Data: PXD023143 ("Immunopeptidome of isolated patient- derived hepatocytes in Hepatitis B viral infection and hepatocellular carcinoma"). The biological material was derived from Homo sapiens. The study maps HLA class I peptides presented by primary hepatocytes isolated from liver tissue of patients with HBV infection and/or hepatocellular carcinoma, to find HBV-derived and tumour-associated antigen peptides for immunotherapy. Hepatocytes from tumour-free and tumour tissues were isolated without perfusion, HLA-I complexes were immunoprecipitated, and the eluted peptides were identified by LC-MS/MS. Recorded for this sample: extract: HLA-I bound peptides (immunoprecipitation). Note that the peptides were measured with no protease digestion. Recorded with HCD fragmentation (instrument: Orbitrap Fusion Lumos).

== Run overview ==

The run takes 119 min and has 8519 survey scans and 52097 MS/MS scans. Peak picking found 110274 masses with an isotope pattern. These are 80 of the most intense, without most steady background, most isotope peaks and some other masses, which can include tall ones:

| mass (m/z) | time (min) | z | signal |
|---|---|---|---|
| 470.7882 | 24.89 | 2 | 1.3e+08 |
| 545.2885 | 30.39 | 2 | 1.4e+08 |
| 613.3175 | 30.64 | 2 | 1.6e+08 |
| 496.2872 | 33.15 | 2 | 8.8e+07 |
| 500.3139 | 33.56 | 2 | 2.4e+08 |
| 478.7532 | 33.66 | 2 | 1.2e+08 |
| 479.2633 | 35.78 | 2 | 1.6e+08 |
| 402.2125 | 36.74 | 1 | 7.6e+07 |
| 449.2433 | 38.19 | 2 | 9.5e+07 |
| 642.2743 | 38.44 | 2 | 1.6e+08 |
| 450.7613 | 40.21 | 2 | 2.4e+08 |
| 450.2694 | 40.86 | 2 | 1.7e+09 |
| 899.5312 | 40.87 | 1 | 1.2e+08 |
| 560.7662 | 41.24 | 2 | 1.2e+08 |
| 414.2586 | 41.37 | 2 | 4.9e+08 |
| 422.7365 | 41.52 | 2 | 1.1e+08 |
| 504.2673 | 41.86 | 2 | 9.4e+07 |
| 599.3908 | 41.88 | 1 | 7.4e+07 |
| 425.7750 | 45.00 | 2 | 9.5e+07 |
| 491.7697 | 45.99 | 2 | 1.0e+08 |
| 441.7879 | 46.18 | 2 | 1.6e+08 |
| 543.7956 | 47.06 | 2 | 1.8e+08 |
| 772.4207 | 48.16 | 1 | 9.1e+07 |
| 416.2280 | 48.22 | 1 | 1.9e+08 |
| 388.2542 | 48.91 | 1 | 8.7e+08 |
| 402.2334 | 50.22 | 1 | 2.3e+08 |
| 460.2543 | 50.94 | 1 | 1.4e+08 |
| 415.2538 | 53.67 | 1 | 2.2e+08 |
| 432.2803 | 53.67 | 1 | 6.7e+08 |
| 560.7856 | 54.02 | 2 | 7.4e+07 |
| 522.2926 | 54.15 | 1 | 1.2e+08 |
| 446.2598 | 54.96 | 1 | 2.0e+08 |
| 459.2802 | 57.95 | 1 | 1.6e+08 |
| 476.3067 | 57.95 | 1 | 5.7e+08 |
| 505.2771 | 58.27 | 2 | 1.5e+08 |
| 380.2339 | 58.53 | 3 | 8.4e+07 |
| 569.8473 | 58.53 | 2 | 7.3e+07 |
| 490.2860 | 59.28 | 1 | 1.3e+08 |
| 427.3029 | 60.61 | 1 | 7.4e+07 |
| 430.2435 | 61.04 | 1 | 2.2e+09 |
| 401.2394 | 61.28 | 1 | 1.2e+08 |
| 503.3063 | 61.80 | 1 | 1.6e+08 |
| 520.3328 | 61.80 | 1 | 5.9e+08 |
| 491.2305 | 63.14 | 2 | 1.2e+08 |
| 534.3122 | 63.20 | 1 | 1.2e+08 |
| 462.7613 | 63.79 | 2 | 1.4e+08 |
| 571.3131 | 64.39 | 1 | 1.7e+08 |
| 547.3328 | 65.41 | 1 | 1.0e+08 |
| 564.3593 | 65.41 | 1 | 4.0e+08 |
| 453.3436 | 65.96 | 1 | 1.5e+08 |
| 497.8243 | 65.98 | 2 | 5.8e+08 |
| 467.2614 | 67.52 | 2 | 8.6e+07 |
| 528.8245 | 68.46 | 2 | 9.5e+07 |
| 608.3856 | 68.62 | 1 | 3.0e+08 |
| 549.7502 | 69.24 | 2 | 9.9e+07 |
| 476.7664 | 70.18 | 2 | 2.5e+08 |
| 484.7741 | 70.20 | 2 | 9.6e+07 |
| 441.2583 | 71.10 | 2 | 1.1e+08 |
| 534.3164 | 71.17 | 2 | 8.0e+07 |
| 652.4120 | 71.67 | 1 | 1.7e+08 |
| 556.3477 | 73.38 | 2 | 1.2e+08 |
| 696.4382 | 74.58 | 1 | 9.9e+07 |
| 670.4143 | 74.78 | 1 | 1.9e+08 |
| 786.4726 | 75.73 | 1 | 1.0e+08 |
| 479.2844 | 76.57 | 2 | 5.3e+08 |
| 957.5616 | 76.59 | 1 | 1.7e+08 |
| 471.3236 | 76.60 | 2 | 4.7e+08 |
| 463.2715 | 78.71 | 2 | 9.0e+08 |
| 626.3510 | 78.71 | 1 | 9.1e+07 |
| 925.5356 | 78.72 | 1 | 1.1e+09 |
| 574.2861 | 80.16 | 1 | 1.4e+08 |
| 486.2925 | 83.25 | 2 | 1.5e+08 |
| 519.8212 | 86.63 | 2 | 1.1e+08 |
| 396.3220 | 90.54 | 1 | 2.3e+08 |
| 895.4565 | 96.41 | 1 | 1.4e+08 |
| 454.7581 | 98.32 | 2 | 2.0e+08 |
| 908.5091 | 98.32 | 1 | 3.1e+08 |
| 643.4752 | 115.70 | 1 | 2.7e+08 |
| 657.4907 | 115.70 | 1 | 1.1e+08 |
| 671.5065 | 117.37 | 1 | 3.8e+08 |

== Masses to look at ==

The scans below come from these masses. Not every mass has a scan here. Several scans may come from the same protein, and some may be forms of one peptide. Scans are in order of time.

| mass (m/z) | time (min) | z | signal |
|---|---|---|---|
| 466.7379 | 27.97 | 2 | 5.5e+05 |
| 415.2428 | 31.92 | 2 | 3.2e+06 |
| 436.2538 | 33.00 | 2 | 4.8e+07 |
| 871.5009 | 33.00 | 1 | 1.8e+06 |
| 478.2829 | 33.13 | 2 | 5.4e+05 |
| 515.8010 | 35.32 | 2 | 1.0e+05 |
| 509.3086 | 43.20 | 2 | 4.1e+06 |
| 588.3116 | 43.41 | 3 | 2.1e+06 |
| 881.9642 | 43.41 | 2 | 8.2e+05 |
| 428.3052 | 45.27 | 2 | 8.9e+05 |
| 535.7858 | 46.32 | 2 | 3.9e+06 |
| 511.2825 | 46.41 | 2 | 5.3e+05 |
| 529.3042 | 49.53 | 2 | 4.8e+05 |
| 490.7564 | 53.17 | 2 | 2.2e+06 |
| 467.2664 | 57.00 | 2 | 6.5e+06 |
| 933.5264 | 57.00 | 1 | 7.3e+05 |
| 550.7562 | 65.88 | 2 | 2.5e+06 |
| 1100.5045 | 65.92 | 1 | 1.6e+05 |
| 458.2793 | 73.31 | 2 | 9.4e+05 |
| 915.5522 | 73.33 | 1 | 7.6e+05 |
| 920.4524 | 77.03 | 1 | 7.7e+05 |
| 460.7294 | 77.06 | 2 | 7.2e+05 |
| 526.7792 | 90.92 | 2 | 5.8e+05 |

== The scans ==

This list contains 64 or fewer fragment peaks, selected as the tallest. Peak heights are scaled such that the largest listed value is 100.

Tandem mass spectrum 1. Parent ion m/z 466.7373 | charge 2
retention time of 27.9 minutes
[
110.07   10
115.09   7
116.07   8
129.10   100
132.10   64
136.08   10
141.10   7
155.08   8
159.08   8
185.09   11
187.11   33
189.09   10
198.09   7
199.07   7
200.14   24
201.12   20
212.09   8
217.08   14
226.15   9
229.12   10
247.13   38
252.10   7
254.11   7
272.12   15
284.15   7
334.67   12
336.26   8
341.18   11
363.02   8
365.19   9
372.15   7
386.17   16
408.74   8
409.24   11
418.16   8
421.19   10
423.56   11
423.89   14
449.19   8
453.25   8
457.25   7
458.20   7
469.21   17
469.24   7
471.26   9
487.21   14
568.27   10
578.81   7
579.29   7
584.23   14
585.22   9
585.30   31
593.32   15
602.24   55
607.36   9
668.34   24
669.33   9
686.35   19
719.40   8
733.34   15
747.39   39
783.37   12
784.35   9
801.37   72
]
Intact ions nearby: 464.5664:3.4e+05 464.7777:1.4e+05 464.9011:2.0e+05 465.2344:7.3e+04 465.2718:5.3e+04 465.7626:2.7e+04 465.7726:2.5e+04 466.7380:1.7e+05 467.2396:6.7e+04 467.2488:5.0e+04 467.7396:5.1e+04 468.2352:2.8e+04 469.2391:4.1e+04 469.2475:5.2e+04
Interpretation: KAPSSNTDL, probability 99%
Protein: Cyclin-G-associated kinase (GAK, O14976)
Identified fragments: 132.10 = y1 | 200.14 = b2 | 229.12 = y2-18 | 247.13 = y2 | 254.11 = PSS-18 internal | 272.12 = PSS internal | 284.15 = b6-18^2+ | 334.67 = b7-18^2+ | 386.17 = PSSN internal | 418.16 = SNTD internal | 471.26 = b5 | 487.21 = PSSNT internal | 568.27 = b6-17 | 585.30 = b6 | 602.24 = PSSNTD internal | 668.34 = b7-18 | 686.35 = b7 | 733.34 = y7 | 783.37 = b8-18 | 784.35 = b8-17 | 801.37 = b8

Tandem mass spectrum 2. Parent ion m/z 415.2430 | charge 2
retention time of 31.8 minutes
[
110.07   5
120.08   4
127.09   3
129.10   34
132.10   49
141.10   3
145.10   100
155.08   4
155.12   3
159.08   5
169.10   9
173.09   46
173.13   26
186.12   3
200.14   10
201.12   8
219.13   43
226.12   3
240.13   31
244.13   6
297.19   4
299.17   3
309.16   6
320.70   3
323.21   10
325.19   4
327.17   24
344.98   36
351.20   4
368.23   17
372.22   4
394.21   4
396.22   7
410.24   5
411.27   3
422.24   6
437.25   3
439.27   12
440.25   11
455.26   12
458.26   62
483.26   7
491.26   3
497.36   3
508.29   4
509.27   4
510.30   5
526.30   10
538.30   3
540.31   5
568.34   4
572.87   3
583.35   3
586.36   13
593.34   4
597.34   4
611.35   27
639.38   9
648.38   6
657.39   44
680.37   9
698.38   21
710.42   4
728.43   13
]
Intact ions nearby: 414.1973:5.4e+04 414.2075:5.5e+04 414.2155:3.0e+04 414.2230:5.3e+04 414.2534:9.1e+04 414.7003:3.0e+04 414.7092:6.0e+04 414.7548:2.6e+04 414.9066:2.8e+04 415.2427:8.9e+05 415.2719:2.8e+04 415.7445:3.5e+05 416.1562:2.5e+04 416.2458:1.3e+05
Interpretation: TAAKPAASI, probability 99%
Protein: BUB3-interacting and GLEBS motif-containing protein ZNF207 (ZNF207, O43670)
Identified fragments: 132.10 = y1 | 141.10 = PA-28 internal | 145.10 = a2 | 155.08 = b2-18 | 159.08 = AS internal | 169.10 = PA internal | 173.09 = b2 | 200.14 = AK internal | 201.12 = y2-18 | 219.13 = y2 | 226.12 = b3-18 | 240.13 = PAA internal | 244.13 = b3 | 297.19 = AKP internal | 327.17 = PAAS internal | 368.23 = AAKP internal | 372.22 = b4 | 440.25 = y5-18 | 458.26 = y5 | 540.31 = b6 | 568.34 = y6-18 | 586.36 = y6 | 593.34 = b7-18 | 611.35 = b7 | 639.38 = y7-18 | 657.39 = y7 | 680.37 = b8-18 | 698.38 = b8 | 710.42 = y8-18 | 728.43 = y8

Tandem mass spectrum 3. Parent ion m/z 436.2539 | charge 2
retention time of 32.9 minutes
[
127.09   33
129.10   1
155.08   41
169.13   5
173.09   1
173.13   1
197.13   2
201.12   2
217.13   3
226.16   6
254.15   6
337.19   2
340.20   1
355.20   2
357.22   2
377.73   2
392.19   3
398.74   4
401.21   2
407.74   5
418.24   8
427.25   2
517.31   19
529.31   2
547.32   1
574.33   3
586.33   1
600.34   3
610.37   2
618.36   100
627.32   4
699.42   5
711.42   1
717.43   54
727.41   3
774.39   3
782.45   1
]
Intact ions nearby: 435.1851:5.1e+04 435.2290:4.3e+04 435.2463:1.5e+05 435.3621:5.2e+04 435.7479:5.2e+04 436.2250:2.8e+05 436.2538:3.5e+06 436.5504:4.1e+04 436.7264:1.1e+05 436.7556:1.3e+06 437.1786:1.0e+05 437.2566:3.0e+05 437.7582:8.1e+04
Interpretation: GPVATLSRA, probability 99%
Protein: Splicing regulator ARVCF (ARVCF, O00192)
Identified fragments: 127.09 = a2 | 155.08 = b2 | 169.13 = PV-28 internal | 173.09 = AT internal | 173.13 = LS-28 internal | 197.13 = PV internal | 201.12 = LS internal | 226.16 = a3 | 254.15 = b3 | 357.22 = LSR internal | 398.74 = y8-18^2+ | 407.74 = y8^2+ | 427.25 = parent-18^2+ | 529.31 = y5-18 | 547.32 = y5 | 600.34 = y6-18 | 618.36 = y6 | 699.42 = y7-18 | 717.43 = y7 | 782.45 = b8

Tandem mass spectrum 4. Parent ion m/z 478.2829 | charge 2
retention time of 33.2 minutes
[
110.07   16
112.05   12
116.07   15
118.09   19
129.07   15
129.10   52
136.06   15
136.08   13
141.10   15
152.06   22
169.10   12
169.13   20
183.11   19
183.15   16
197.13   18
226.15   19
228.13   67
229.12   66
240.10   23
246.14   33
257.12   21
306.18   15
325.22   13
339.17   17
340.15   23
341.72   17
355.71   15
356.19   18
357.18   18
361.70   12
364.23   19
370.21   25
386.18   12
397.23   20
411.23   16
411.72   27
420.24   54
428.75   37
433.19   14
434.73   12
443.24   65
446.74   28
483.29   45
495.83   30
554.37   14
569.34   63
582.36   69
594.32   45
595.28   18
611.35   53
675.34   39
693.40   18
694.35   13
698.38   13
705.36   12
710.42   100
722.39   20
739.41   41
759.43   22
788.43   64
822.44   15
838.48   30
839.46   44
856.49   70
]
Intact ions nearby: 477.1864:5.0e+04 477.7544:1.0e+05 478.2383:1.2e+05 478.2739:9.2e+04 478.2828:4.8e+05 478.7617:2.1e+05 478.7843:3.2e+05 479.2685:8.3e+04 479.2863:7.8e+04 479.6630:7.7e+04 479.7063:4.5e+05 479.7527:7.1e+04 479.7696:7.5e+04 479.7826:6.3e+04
Interpretation: VPKSAVQQV, probability 99%
Protein: Zinc finger and BTB domain-containing protein 11 (ZBTB11, O95625)
Identified fragments: 118.09 = y1 | 169.13 = a2 | 197.13 = b2 | 228.13 = y2-18 | 229.12 = y2-17 | 246.14 = y2 | 325.22 = b3 | 355.71 = b7^2+ | 356.19 = y3-18 | 357.18 = y3-17 | 411.23 = b8-17^2+ | 420.24 = y8-17^2+ | 428.75 = y8^2+ | 483.29 = b5 | 554.37 = a6 | 582.36 = b6 | 611.35 = PKSAVQ internal | 693.40 = b7-17 | 710.42 = b7 | 759.43 = y7 | 838.48 = b8 | 839.46 = y8-17 | 856.49 = y8

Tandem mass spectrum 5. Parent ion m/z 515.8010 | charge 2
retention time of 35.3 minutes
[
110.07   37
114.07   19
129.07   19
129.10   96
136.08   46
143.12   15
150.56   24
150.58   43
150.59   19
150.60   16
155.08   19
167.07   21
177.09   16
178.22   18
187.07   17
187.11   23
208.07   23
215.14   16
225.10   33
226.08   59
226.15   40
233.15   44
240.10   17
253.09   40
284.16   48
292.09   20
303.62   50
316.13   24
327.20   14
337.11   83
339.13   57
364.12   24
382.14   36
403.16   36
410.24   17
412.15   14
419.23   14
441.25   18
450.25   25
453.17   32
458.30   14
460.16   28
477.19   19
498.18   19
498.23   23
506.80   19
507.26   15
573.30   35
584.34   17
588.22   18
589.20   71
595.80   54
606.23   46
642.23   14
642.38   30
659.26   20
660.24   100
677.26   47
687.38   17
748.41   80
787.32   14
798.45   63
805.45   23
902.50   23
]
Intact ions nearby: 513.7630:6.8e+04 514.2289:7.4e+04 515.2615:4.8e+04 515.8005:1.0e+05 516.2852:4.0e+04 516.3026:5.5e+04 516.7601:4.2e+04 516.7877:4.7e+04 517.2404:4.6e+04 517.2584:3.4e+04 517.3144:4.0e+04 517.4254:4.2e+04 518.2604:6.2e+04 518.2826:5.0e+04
Interpretation: KPYPSPKTI, probability 99%
Protein: Homeobox protein cut-like 1 (CUX1, P39880)
Identified fragments: 136.08 = immonium Y | 215.14 = y2-18 | 226.15 = b2 | 233.15 = y2 | 441.25 = b8-18^2+ | 450.25 = b8^2+ | 458.30 = y4 | 506.80 = parent-18^2+ | 573.30 = b5 | 642.38 = y6 | 798.45 = b7 | 805.45 = y7 | 902.50 = y8

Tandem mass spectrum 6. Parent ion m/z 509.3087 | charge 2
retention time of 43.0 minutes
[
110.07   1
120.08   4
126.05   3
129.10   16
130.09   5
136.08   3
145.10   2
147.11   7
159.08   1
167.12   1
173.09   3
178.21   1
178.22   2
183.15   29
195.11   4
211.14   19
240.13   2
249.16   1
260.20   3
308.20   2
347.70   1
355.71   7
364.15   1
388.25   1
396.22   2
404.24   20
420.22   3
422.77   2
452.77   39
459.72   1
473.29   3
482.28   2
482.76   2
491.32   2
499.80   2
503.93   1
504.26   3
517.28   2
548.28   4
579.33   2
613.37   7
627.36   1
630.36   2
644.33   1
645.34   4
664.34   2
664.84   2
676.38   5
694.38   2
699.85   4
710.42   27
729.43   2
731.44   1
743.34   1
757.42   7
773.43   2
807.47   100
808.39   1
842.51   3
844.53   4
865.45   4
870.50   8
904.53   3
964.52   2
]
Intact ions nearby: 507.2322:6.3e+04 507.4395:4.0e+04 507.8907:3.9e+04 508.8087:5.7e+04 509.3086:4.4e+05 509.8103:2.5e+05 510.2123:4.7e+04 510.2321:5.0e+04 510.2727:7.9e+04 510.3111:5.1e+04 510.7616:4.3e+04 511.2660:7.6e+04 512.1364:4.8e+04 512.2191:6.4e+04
Interpretation: LPPPPQQKI, probability 99%
Protein: Crooked neck-like protein 1 (CRNKL1, Q9BZJ0)
Identified fragments: 167.12 = PP-28 internal | 183.15 = a2 | 195.11 = PP internal | 211.14 = b2 | 260.20 = y2 | 308.20 = b3 | 355.71 = y6^2+ | 388.25 = y3 | 404.24 = y7^2+ | 420.22 = PPPQ internal | 452.77 = y8^2+ | 482.28 = PQQK internal | 517.28 = PPPPQ internal | 548.28 = PPPQQ internal | 579.33 = PPQQK internal | 613.37 = y5 | 630.36 = b6 | 645.34 = PPPPQQ internal | 676.38 = PPPQQK internal | 710.42 = y6 | 807.47 = y7 | 904.53 = y8

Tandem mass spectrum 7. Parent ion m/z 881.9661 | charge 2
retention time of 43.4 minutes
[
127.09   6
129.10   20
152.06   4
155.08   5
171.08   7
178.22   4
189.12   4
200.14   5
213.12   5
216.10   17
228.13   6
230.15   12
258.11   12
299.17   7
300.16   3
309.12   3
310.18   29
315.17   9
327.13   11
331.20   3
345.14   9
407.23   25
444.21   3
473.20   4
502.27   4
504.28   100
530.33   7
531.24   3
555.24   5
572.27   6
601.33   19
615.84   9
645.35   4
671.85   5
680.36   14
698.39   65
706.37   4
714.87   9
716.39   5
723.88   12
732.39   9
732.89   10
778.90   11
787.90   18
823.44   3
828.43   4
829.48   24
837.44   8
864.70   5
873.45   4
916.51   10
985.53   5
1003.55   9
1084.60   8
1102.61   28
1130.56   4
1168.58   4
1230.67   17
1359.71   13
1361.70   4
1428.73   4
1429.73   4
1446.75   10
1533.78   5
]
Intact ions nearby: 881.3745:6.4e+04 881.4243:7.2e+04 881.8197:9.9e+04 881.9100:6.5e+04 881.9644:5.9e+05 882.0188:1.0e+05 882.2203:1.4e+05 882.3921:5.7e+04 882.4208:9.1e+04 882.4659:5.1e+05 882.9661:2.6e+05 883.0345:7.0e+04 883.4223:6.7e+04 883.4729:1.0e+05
Interpretation: TKTAKDALSSVQESQVA, probability 99%
Protein: Apolipoprotein C-III (APOC3, P02656)
Identified fragments: 189.12 = y2 | 200.14 = AK internal | 213.12 = b2-17 | 216.10 = SQ internal | 228.13 = VQ internal | 230.15 = b2 | 258.11 = QE internal | 299.17 = y3-18 | 300.16 = y3-17 | 315.17 = AKD internal | 327.13 = QES-18 internal | 331.20 = b3 | 345.14 = QES internal | 444.21 = SVQE internal | 473.20 = QESQ internal | 502.27 = b10^2+ | 530.33 = b5 | 615.84 = b12^2+ | 645.35 = b6 | 671.85 = b13-17^2+ | 680.36 = b13^2+ | 698.39 = b7-18 | 714.87 = b14-18^2+ | 716.39 = b7 | 723.88 = b14^2+ | 778.90 = b15-18^2+ | 787.90 = b15^2+ | 828.43 = b16-18^2+ | 829.48 = b8 | 837.44 = b16^2+ | 873.45 = parent-17^2+ | 916.51 = b9 | 985.53 = b10-18 | 1003.55 = b10 | 1084.60 = b11-18 | 1102.61 = b11 | 1230.67 = b12 | 1359.71 = b13 | 1361.70 = y13 | 1428.73 = b14-18 | 1429.73 = b14-17 | 1446.75 = b14 | 1533.78 = y15

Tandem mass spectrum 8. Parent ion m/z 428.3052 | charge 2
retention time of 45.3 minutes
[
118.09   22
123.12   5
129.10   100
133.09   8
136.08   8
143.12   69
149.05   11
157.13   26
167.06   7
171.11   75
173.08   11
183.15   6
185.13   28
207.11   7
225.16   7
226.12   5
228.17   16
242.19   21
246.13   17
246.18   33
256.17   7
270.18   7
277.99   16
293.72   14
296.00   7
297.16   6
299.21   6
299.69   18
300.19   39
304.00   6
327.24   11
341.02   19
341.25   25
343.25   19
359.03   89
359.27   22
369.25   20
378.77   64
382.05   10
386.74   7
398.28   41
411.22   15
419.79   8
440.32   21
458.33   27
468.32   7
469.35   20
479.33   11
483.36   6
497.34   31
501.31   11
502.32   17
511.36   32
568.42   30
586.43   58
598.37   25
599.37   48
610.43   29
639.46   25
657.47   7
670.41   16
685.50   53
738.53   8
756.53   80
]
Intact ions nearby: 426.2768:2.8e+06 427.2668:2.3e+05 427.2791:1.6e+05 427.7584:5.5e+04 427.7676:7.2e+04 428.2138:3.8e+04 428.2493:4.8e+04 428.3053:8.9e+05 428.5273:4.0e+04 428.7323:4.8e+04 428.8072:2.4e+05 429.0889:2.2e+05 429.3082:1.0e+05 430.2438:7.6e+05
Interpretation: VAVKVLKV, probability 99%
Protein: Serine/threonine-protein kinase A-Raf (ARAF, P10398)
Identified fragments: 118.09 = y1 | 143.12 = a2 | 171.11 = b2 | 228.17 = y2-18 | 242.19 = a3 | 246.18 = y2 | 270.18 = b3 | 293.72 = y5^2+ | 299.21 = AVK internal | 327.24 = VKV internal | 341.25 = y3-18 | 343.25 = y6^2+ | 359.27 = y3 | 378.77 = y7^2+ | 398.28 = b4 | 419.79 = parent-17^2+ | 440.32 = y4-18 | 458.33 = y4 | 469.35 = a5 | 479.33 = b5-18 | 497.34 = b5 | 586.43 = y5 | 610.43 = b6 | 685.50 = y6 | 738.53 = b7 | 756.53 = y7

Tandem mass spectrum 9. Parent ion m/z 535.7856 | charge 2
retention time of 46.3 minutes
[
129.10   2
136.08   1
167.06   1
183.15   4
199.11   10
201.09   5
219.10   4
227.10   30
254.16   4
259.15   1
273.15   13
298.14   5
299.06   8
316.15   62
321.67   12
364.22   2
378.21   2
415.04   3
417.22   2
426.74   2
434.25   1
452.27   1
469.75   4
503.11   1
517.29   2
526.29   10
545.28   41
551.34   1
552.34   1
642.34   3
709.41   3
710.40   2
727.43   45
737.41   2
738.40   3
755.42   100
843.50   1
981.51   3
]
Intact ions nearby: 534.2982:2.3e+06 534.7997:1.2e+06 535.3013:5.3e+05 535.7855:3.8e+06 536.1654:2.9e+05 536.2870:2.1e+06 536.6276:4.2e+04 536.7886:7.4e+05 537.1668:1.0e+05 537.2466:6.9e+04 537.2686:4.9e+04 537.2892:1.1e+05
Interpretation: RPYQPLPEA, probability 99%
Protein: Receptor expression-enhancing protein 3 (REEP3, Q6NUK4)
Identified fragments: 136.08 = immonium Y | 199.11 = PE-28 internal | 201.09 = y2-18 | 219.10 = y2 | 227.10 = PE internal | 254.16 = b2 | 273.15 = b4^2+ | 298.14 = y3-18 | 316.15 = y3 | 321.67 = b5^2+ | 378.21 = b6^2+ | 417.22 = b3 | 426.74 = b7^2+ | 517.29 = a4 | 545.28 = b4 | 642.34 = b5 | 727.43 = a6 | 737.41 = b6-18 | 738.40 = b6-17 | 755.42 = b6 | 981.51 = b8

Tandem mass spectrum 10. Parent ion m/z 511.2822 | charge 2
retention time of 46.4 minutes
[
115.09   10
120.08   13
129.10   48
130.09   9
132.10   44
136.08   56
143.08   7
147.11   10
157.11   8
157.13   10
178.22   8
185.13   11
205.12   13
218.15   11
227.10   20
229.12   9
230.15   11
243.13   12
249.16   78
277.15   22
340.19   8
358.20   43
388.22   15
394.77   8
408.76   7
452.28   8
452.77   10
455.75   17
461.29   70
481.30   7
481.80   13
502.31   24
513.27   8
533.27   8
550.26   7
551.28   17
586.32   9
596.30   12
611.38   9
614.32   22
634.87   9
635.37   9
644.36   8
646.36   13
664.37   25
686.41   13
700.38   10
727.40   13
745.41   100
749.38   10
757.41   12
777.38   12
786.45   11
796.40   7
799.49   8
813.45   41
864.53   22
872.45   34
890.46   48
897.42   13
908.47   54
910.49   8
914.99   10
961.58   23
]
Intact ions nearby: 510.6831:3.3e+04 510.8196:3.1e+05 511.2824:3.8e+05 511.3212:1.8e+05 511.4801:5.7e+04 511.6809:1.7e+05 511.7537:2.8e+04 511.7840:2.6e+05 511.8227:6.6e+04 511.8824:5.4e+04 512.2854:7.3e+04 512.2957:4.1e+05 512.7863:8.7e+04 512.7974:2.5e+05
Interpretation: IYTKGTPEI, probability 99%
Protein: PH and SEC7 domain-containing protein 3 (PSD3, Q9NYI0)
Identified fragments: 132.10 = y1 | 136.08 = immonium Y | 227.10 = PE internal | 230.15 = TK internal | 243.13 = y2-18 | 249.16 = a2 | 277.15 = b2 | 340.19 = y3-18 | 358.20 = y3 | 388.22 = TKGT internal | 644.36 = y6 | 646.36 = b6-18 | 664.37 = b6 | 727.40 = y7-18 | 745.41 = y7 | 872.45 = b8-18 | 890.46 = b8 | 908.47 = y8

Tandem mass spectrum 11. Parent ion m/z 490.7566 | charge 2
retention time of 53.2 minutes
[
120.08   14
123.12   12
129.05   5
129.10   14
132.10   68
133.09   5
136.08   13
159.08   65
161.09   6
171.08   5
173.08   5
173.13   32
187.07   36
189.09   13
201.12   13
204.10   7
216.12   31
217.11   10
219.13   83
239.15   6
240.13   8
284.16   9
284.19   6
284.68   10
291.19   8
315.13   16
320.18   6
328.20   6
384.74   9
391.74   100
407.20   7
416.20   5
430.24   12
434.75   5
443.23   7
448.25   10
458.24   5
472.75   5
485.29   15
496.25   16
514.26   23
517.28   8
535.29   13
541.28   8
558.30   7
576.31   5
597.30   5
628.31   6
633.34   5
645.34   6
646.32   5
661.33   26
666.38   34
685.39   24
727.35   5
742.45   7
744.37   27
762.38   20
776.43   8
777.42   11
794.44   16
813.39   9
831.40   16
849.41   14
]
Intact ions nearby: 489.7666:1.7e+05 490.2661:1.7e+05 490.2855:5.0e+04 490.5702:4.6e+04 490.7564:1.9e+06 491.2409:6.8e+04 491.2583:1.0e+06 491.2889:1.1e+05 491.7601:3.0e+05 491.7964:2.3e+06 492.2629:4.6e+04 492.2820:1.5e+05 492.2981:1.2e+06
Interpretation: DAQKAFTSI, probability 99%
Protein: ATP-binding cassette sub-family C member 2 (ABCC2, Q92887)
Identified fragments: 120.08 = immonium F | 132.10 = y1 | 159.08 = a2 | 161.09 = TS-28 internal | 171.08 = TS-18 internal | 187.07 = b2 | 189.09 = TS internal | 201.12 = y2-18 | 219.13 = y2 | 315.13 = b3 | 320.18 = y3 | 328.20 = AQK internal | 416.20 = b8-18^2+ | 443.23 = b4 | 448.25 = KAFT internal | 496.25 = b5-18 | 514.26 = b5 | 633.34 = a6 | 661.33 = b6 | 666.38 = y6 | 744.37 = b7-18 | 762.38 = b7 | 776.43 = y7-18 | 777.42 = y7-17 | 794.44 = y7 | 831.40 = b8-18 | 849.41 = b8

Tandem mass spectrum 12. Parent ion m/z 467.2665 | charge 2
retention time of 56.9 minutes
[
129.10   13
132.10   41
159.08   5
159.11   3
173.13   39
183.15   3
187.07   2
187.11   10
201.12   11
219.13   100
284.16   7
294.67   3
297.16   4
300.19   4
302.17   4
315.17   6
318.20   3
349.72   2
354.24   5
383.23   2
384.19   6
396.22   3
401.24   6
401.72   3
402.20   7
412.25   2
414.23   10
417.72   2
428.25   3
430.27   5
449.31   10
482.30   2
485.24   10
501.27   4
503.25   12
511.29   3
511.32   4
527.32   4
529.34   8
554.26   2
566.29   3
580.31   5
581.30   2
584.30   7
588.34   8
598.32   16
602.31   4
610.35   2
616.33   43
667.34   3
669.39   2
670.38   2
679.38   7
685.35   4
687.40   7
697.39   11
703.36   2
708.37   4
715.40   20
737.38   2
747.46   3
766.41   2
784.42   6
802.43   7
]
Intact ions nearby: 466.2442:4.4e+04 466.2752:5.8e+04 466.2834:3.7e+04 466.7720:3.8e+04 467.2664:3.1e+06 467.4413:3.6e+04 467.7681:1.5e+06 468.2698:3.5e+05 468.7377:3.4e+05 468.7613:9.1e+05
Interpretation: DAKSTIVSI, probability 99%
Protein: Protein disulfide-isomerase TMX3 (TMX3, Q96JJ7)
Identified fragments: 132.10 = y1 | 159.08 = a2 | 159.11 = VS-28 internal | 187.07 = b2 | 187.11 = VS internal | 201.12 = y2-18 | 219.13 = y2 | 284.16 = STI-18 internal | 297.16 = b3-18 | 300.19 = y3-18 | 302.17 = STI internal | 315.17 = b3 | 318.20 = y3 | 384.19 = b4-18 | 401.24 = y8-17^2+ | 401.72 = b8^2+ | 402.20 = b4 | 430.27 = KSTI internal | 485.24 = b5-18 | 503.25 = b5 | 588.34 = a6 | 598.32 = b6-18 | 616.33 = b6 | 687.40 = a7 | 697.39 = b7-18 | 715.40 = b7 | 747.46 = y7 | 784.42 = b8-18 | 802.43 = b8

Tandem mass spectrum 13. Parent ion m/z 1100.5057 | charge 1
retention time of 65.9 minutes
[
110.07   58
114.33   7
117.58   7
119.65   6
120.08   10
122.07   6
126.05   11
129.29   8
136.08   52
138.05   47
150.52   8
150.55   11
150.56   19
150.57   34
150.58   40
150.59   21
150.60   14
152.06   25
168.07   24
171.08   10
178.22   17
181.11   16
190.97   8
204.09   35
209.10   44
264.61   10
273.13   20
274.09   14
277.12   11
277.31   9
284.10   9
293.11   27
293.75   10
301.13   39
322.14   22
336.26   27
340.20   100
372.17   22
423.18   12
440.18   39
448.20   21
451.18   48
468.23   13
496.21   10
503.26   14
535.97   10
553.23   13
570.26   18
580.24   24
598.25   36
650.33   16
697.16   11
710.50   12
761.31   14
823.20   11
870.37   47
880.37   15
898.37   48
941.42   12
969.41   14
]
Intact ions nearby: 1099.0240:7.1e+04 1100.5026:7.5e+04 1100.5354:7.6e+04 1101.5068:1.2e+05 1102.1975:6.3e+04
Interpretation: SAYEFYHAL, probability 99%
Protein: Endothelial PAS domain-containing protein 1 (EPAS1, Q99814)
Identified fragments: 110.07 = immonium H | 120.08 = immonium F | 136.08 = immonium Y | 322.14 = b3 | 340.20 = y3 | 372.17 = YHA internal | 423.18 = a4 | 440.18 = YEF internal | 448.20 = FYH internal | 451.18 = b4 | 503.26 = y4 | 570.26 = a5 | 580.24 = b5-18 | 598.25 = b5 | 650.33 = y5 | 761.31 = b6 | 870.37 = a7 | 880.37 = b7-18 | 898.37 = b7 | 941.42 = a8 | 969.41 = b8

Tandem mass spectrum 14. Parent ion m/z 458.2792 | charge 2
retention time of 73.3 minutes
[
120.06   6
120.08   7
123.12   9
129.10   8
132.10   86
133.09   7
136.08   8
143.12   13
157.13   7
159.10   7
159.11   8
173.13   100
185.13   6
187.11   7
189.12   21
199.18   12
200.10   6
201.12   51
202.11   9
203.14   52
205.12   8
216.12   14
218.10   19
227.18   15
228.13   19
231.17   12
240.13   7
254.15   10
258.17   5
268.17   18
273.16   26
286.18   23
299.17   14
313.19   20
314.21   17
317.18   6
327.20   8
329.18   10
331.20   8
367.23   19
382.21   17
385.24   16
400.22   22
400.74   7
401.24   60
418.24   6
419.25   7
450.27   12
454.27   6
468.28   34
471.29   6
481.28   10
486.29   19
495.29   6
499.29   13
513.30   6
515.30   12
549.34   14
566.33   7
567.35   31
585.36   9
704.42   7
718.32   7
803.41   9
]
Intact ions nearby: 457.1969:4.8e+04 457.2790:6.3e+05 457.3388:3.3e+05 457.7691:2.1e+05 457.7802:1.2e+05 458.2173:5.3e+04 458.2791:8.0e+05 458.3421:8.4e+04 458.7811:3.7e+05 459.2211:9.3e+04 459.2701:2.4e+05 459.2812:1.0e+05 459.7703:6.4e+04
Interpretation: TVLATVQAL, probability 98%
Protein: Dolichyl-diphosphooligosaccharide--protein glycosyltransferase subunit 2 (RPN2, P04844)
Identified fragments: 132.10 = y1 | 173.13 = a2 | 185.13 = y2-18 | 200.10 = QA internal | 201.12 = b2 | 203.14 = y2 | 228.13 = VQ internal | 268.17 = LAT-18 internal | 286.18 = LAT internal | 299.17 = VQA internal | 313.19 = y3-18 | 314.21 = b3 | 329.18 = TVQ internal | 331.20 = y3 | 367.23 = b4-18 | 385.24 = b4 | 400.22 = ATVQ internal | 468.28 = b5-18 | 486.29 = b5 | 513.30 = y5-18 | 567.35 = b6-18 | 585.36 = b6

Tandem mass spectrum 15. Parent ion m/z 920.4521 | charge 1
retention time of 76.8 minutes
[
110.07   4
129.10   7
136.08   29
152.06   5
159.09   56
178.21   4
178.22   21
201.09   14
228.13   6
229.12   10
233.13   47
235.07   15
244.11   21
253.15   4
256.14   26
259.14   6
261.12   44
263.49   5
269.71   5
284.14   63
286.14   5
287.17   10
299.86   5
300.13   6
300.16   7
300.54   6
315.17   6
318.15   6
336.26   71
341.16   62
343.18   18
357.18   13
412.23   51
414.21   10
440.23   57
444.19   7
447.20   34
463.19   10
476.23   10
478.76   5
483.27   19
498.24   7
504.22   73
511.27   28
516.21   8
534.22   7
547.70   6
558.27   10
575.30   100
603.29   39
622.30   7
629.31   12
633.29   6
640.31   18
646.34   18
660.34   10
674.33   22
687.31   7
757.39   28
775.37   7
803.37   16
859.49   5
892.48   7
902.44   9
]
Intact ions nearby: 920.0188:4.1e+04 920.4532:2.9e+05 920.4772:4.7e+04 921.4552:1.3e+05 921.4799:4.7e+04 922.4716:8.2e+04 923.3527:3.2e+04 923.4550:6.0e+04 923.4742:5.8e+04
Interpretation: YPWGVAEV, probability 99%
Protein: Septin-7 (SEPTIN7, Q16181)
Identified fragments: 136.08 = immonium Y | 159.09 = immonium W | 228.13 = GVA internal | 229.12 = y2-18 | 233.13 = a2 | 261.12 = b2 | 300.16 = y3-18 | 341.16 = PWG internal | 343.18 = WGV internal | 357.18 = GVAE internal | 414.21 = WGVA internal | 440.23 = PWGV internal | 447.20 = b3 | 476.23 = a4 | 504.22 = b4 | 511.27 = PWGVA internal | 575.30 = a5 | 603.29 = b5 | 640.31 = PWGVAE internal | 646.34 = a6 | 660.34 = y6 | 674.33 = b6 | 757.39 = y7 | 775.37 = a7 | 803.37 = b7 | 902.44 = parent-18

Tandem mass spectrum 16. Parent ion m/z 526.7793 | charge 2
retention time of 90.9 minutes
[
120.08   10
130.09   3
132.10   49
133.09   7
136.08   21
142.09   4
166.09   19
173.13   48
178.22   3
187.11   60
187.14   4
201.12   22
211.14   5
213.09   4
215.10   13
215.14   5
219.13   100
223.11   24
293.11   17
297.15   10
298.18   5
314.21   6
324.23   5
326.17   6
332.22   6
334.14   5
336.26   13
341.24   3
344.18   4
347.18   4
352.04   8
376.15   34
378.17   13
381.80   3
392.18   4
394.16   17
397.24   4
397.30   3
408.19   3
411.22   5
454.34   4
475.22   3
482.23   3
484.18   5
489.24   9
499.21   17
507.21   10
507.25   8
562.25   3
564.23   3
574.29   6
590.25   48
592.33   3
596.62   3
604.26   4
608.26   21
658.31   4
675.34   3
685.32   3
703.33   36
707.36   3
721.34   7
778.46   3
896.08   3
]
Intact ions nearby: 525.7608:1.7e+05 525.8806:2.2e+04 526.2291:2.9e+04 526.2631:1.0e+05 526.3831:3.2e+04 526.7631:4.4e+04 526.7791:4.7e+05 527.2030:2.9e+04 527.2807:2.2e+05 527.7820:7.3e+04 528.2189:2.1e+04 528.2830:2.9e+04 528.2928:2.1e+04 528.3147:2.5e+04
Interpretation: DVYETIISI, probability 99%
Protein: Zinc finger protein 407 (ZNF407, Q9C0G0)
Identified fragments: 132.10 = y1 | 136.08 = immonium Y | 187.11 = a2 | 187.14 = TI-28 internal | 201.12 = y2-18 | 215.10 = b2 | 215.14 = TI internal | 219.13 = y2 | 293.11 = YE internal | 314.21 = y3-18 | 326.17 = ETI-18 internal | 332.22 = y3 | 344.18 = ETI internal | 376.15 = YET-18 internal | 378.17 = b3 | 392.18 = VYE internal | 394.16 = YET internal | 507.21 = b4 | 507.25 = YETI internal | 590.25 = b5-18 | 608.26 = b5 | 703.33 = b6-18 | 721.34 = b6

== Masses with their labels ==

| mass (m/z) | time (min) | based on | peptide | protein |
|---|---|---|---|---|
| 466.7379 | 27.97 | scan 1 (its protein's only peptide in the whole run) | KAPSSNTDL | GAK (rests on one peptide) |
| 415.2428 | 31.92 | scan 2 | TAAKPAASI | ZNF207 |
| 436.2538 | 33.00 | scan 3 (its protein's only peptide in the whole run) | GPVATLSRA | ARVCF (rests on one peptide) |
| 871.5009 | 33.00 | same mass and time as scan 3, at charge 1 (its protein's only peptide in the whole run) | GPVATLSRA | ARVCF (rests on one peptide) |
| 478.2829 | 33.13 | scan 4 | VPKSAVQQV | ZBTB11 |
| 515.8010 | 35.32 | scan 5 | KPYPSPKTI | CUX1 |
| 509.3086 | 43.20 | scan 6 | LPPPPQQKI | CRNKL1 |
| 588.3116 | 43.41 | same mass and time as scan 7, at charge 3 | TKTAKDALSSVQESQVA | APOC3 |
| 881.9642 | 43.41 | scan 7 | TKTAKDALSSVQESQVA | APOC3 |
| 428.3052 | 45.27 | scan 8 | VAVKVLKV | ARAF |
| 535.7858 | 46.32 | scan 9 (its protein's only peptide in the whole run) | RPYQPLPEA | REEP3 (rests on one peptide) |
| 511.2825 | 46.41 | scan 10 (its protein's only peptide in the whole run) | IYTKGTPEI | PSD3 (rests on one peptide) |
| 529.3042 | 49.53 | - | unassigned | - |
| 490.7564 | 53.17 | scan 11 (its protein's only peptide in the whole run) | DAQKAFTSI | ABCC2 (rests on one peptide) |
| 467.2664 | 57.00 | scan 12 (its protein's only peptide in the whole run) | DAKSTIVSI | TMX3 (rests on one peptide) |
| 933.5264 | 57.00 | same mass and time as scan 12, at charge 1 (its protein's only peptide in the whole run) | DAKSTIVSI | TMX3 (rests on one peptide) |
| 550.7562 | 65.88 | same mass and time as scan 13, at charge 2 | SAYEFYHAL | EPAS1 |
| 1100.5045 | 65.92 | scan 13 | SAYEFYHAL | EPAS1 |
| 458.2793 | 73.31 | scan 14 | TVLATVQAL | RPN2 |
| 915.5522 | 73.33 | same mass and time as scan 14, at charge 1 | TVLATVQAL | RPN2 |
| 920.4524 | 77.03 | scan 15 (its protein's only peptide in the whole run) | YPWGVAEV | SEPTIN7 (rests on one peptide) |
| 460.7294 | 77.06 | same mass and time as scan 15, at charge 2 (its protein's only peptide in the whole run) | YPWGVAEV | SEPTIN7 (rests on one peptide) |
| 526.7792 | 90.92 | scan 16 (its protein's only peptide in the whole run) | DVYETIISI | ZNF407 (rests on one peptide) |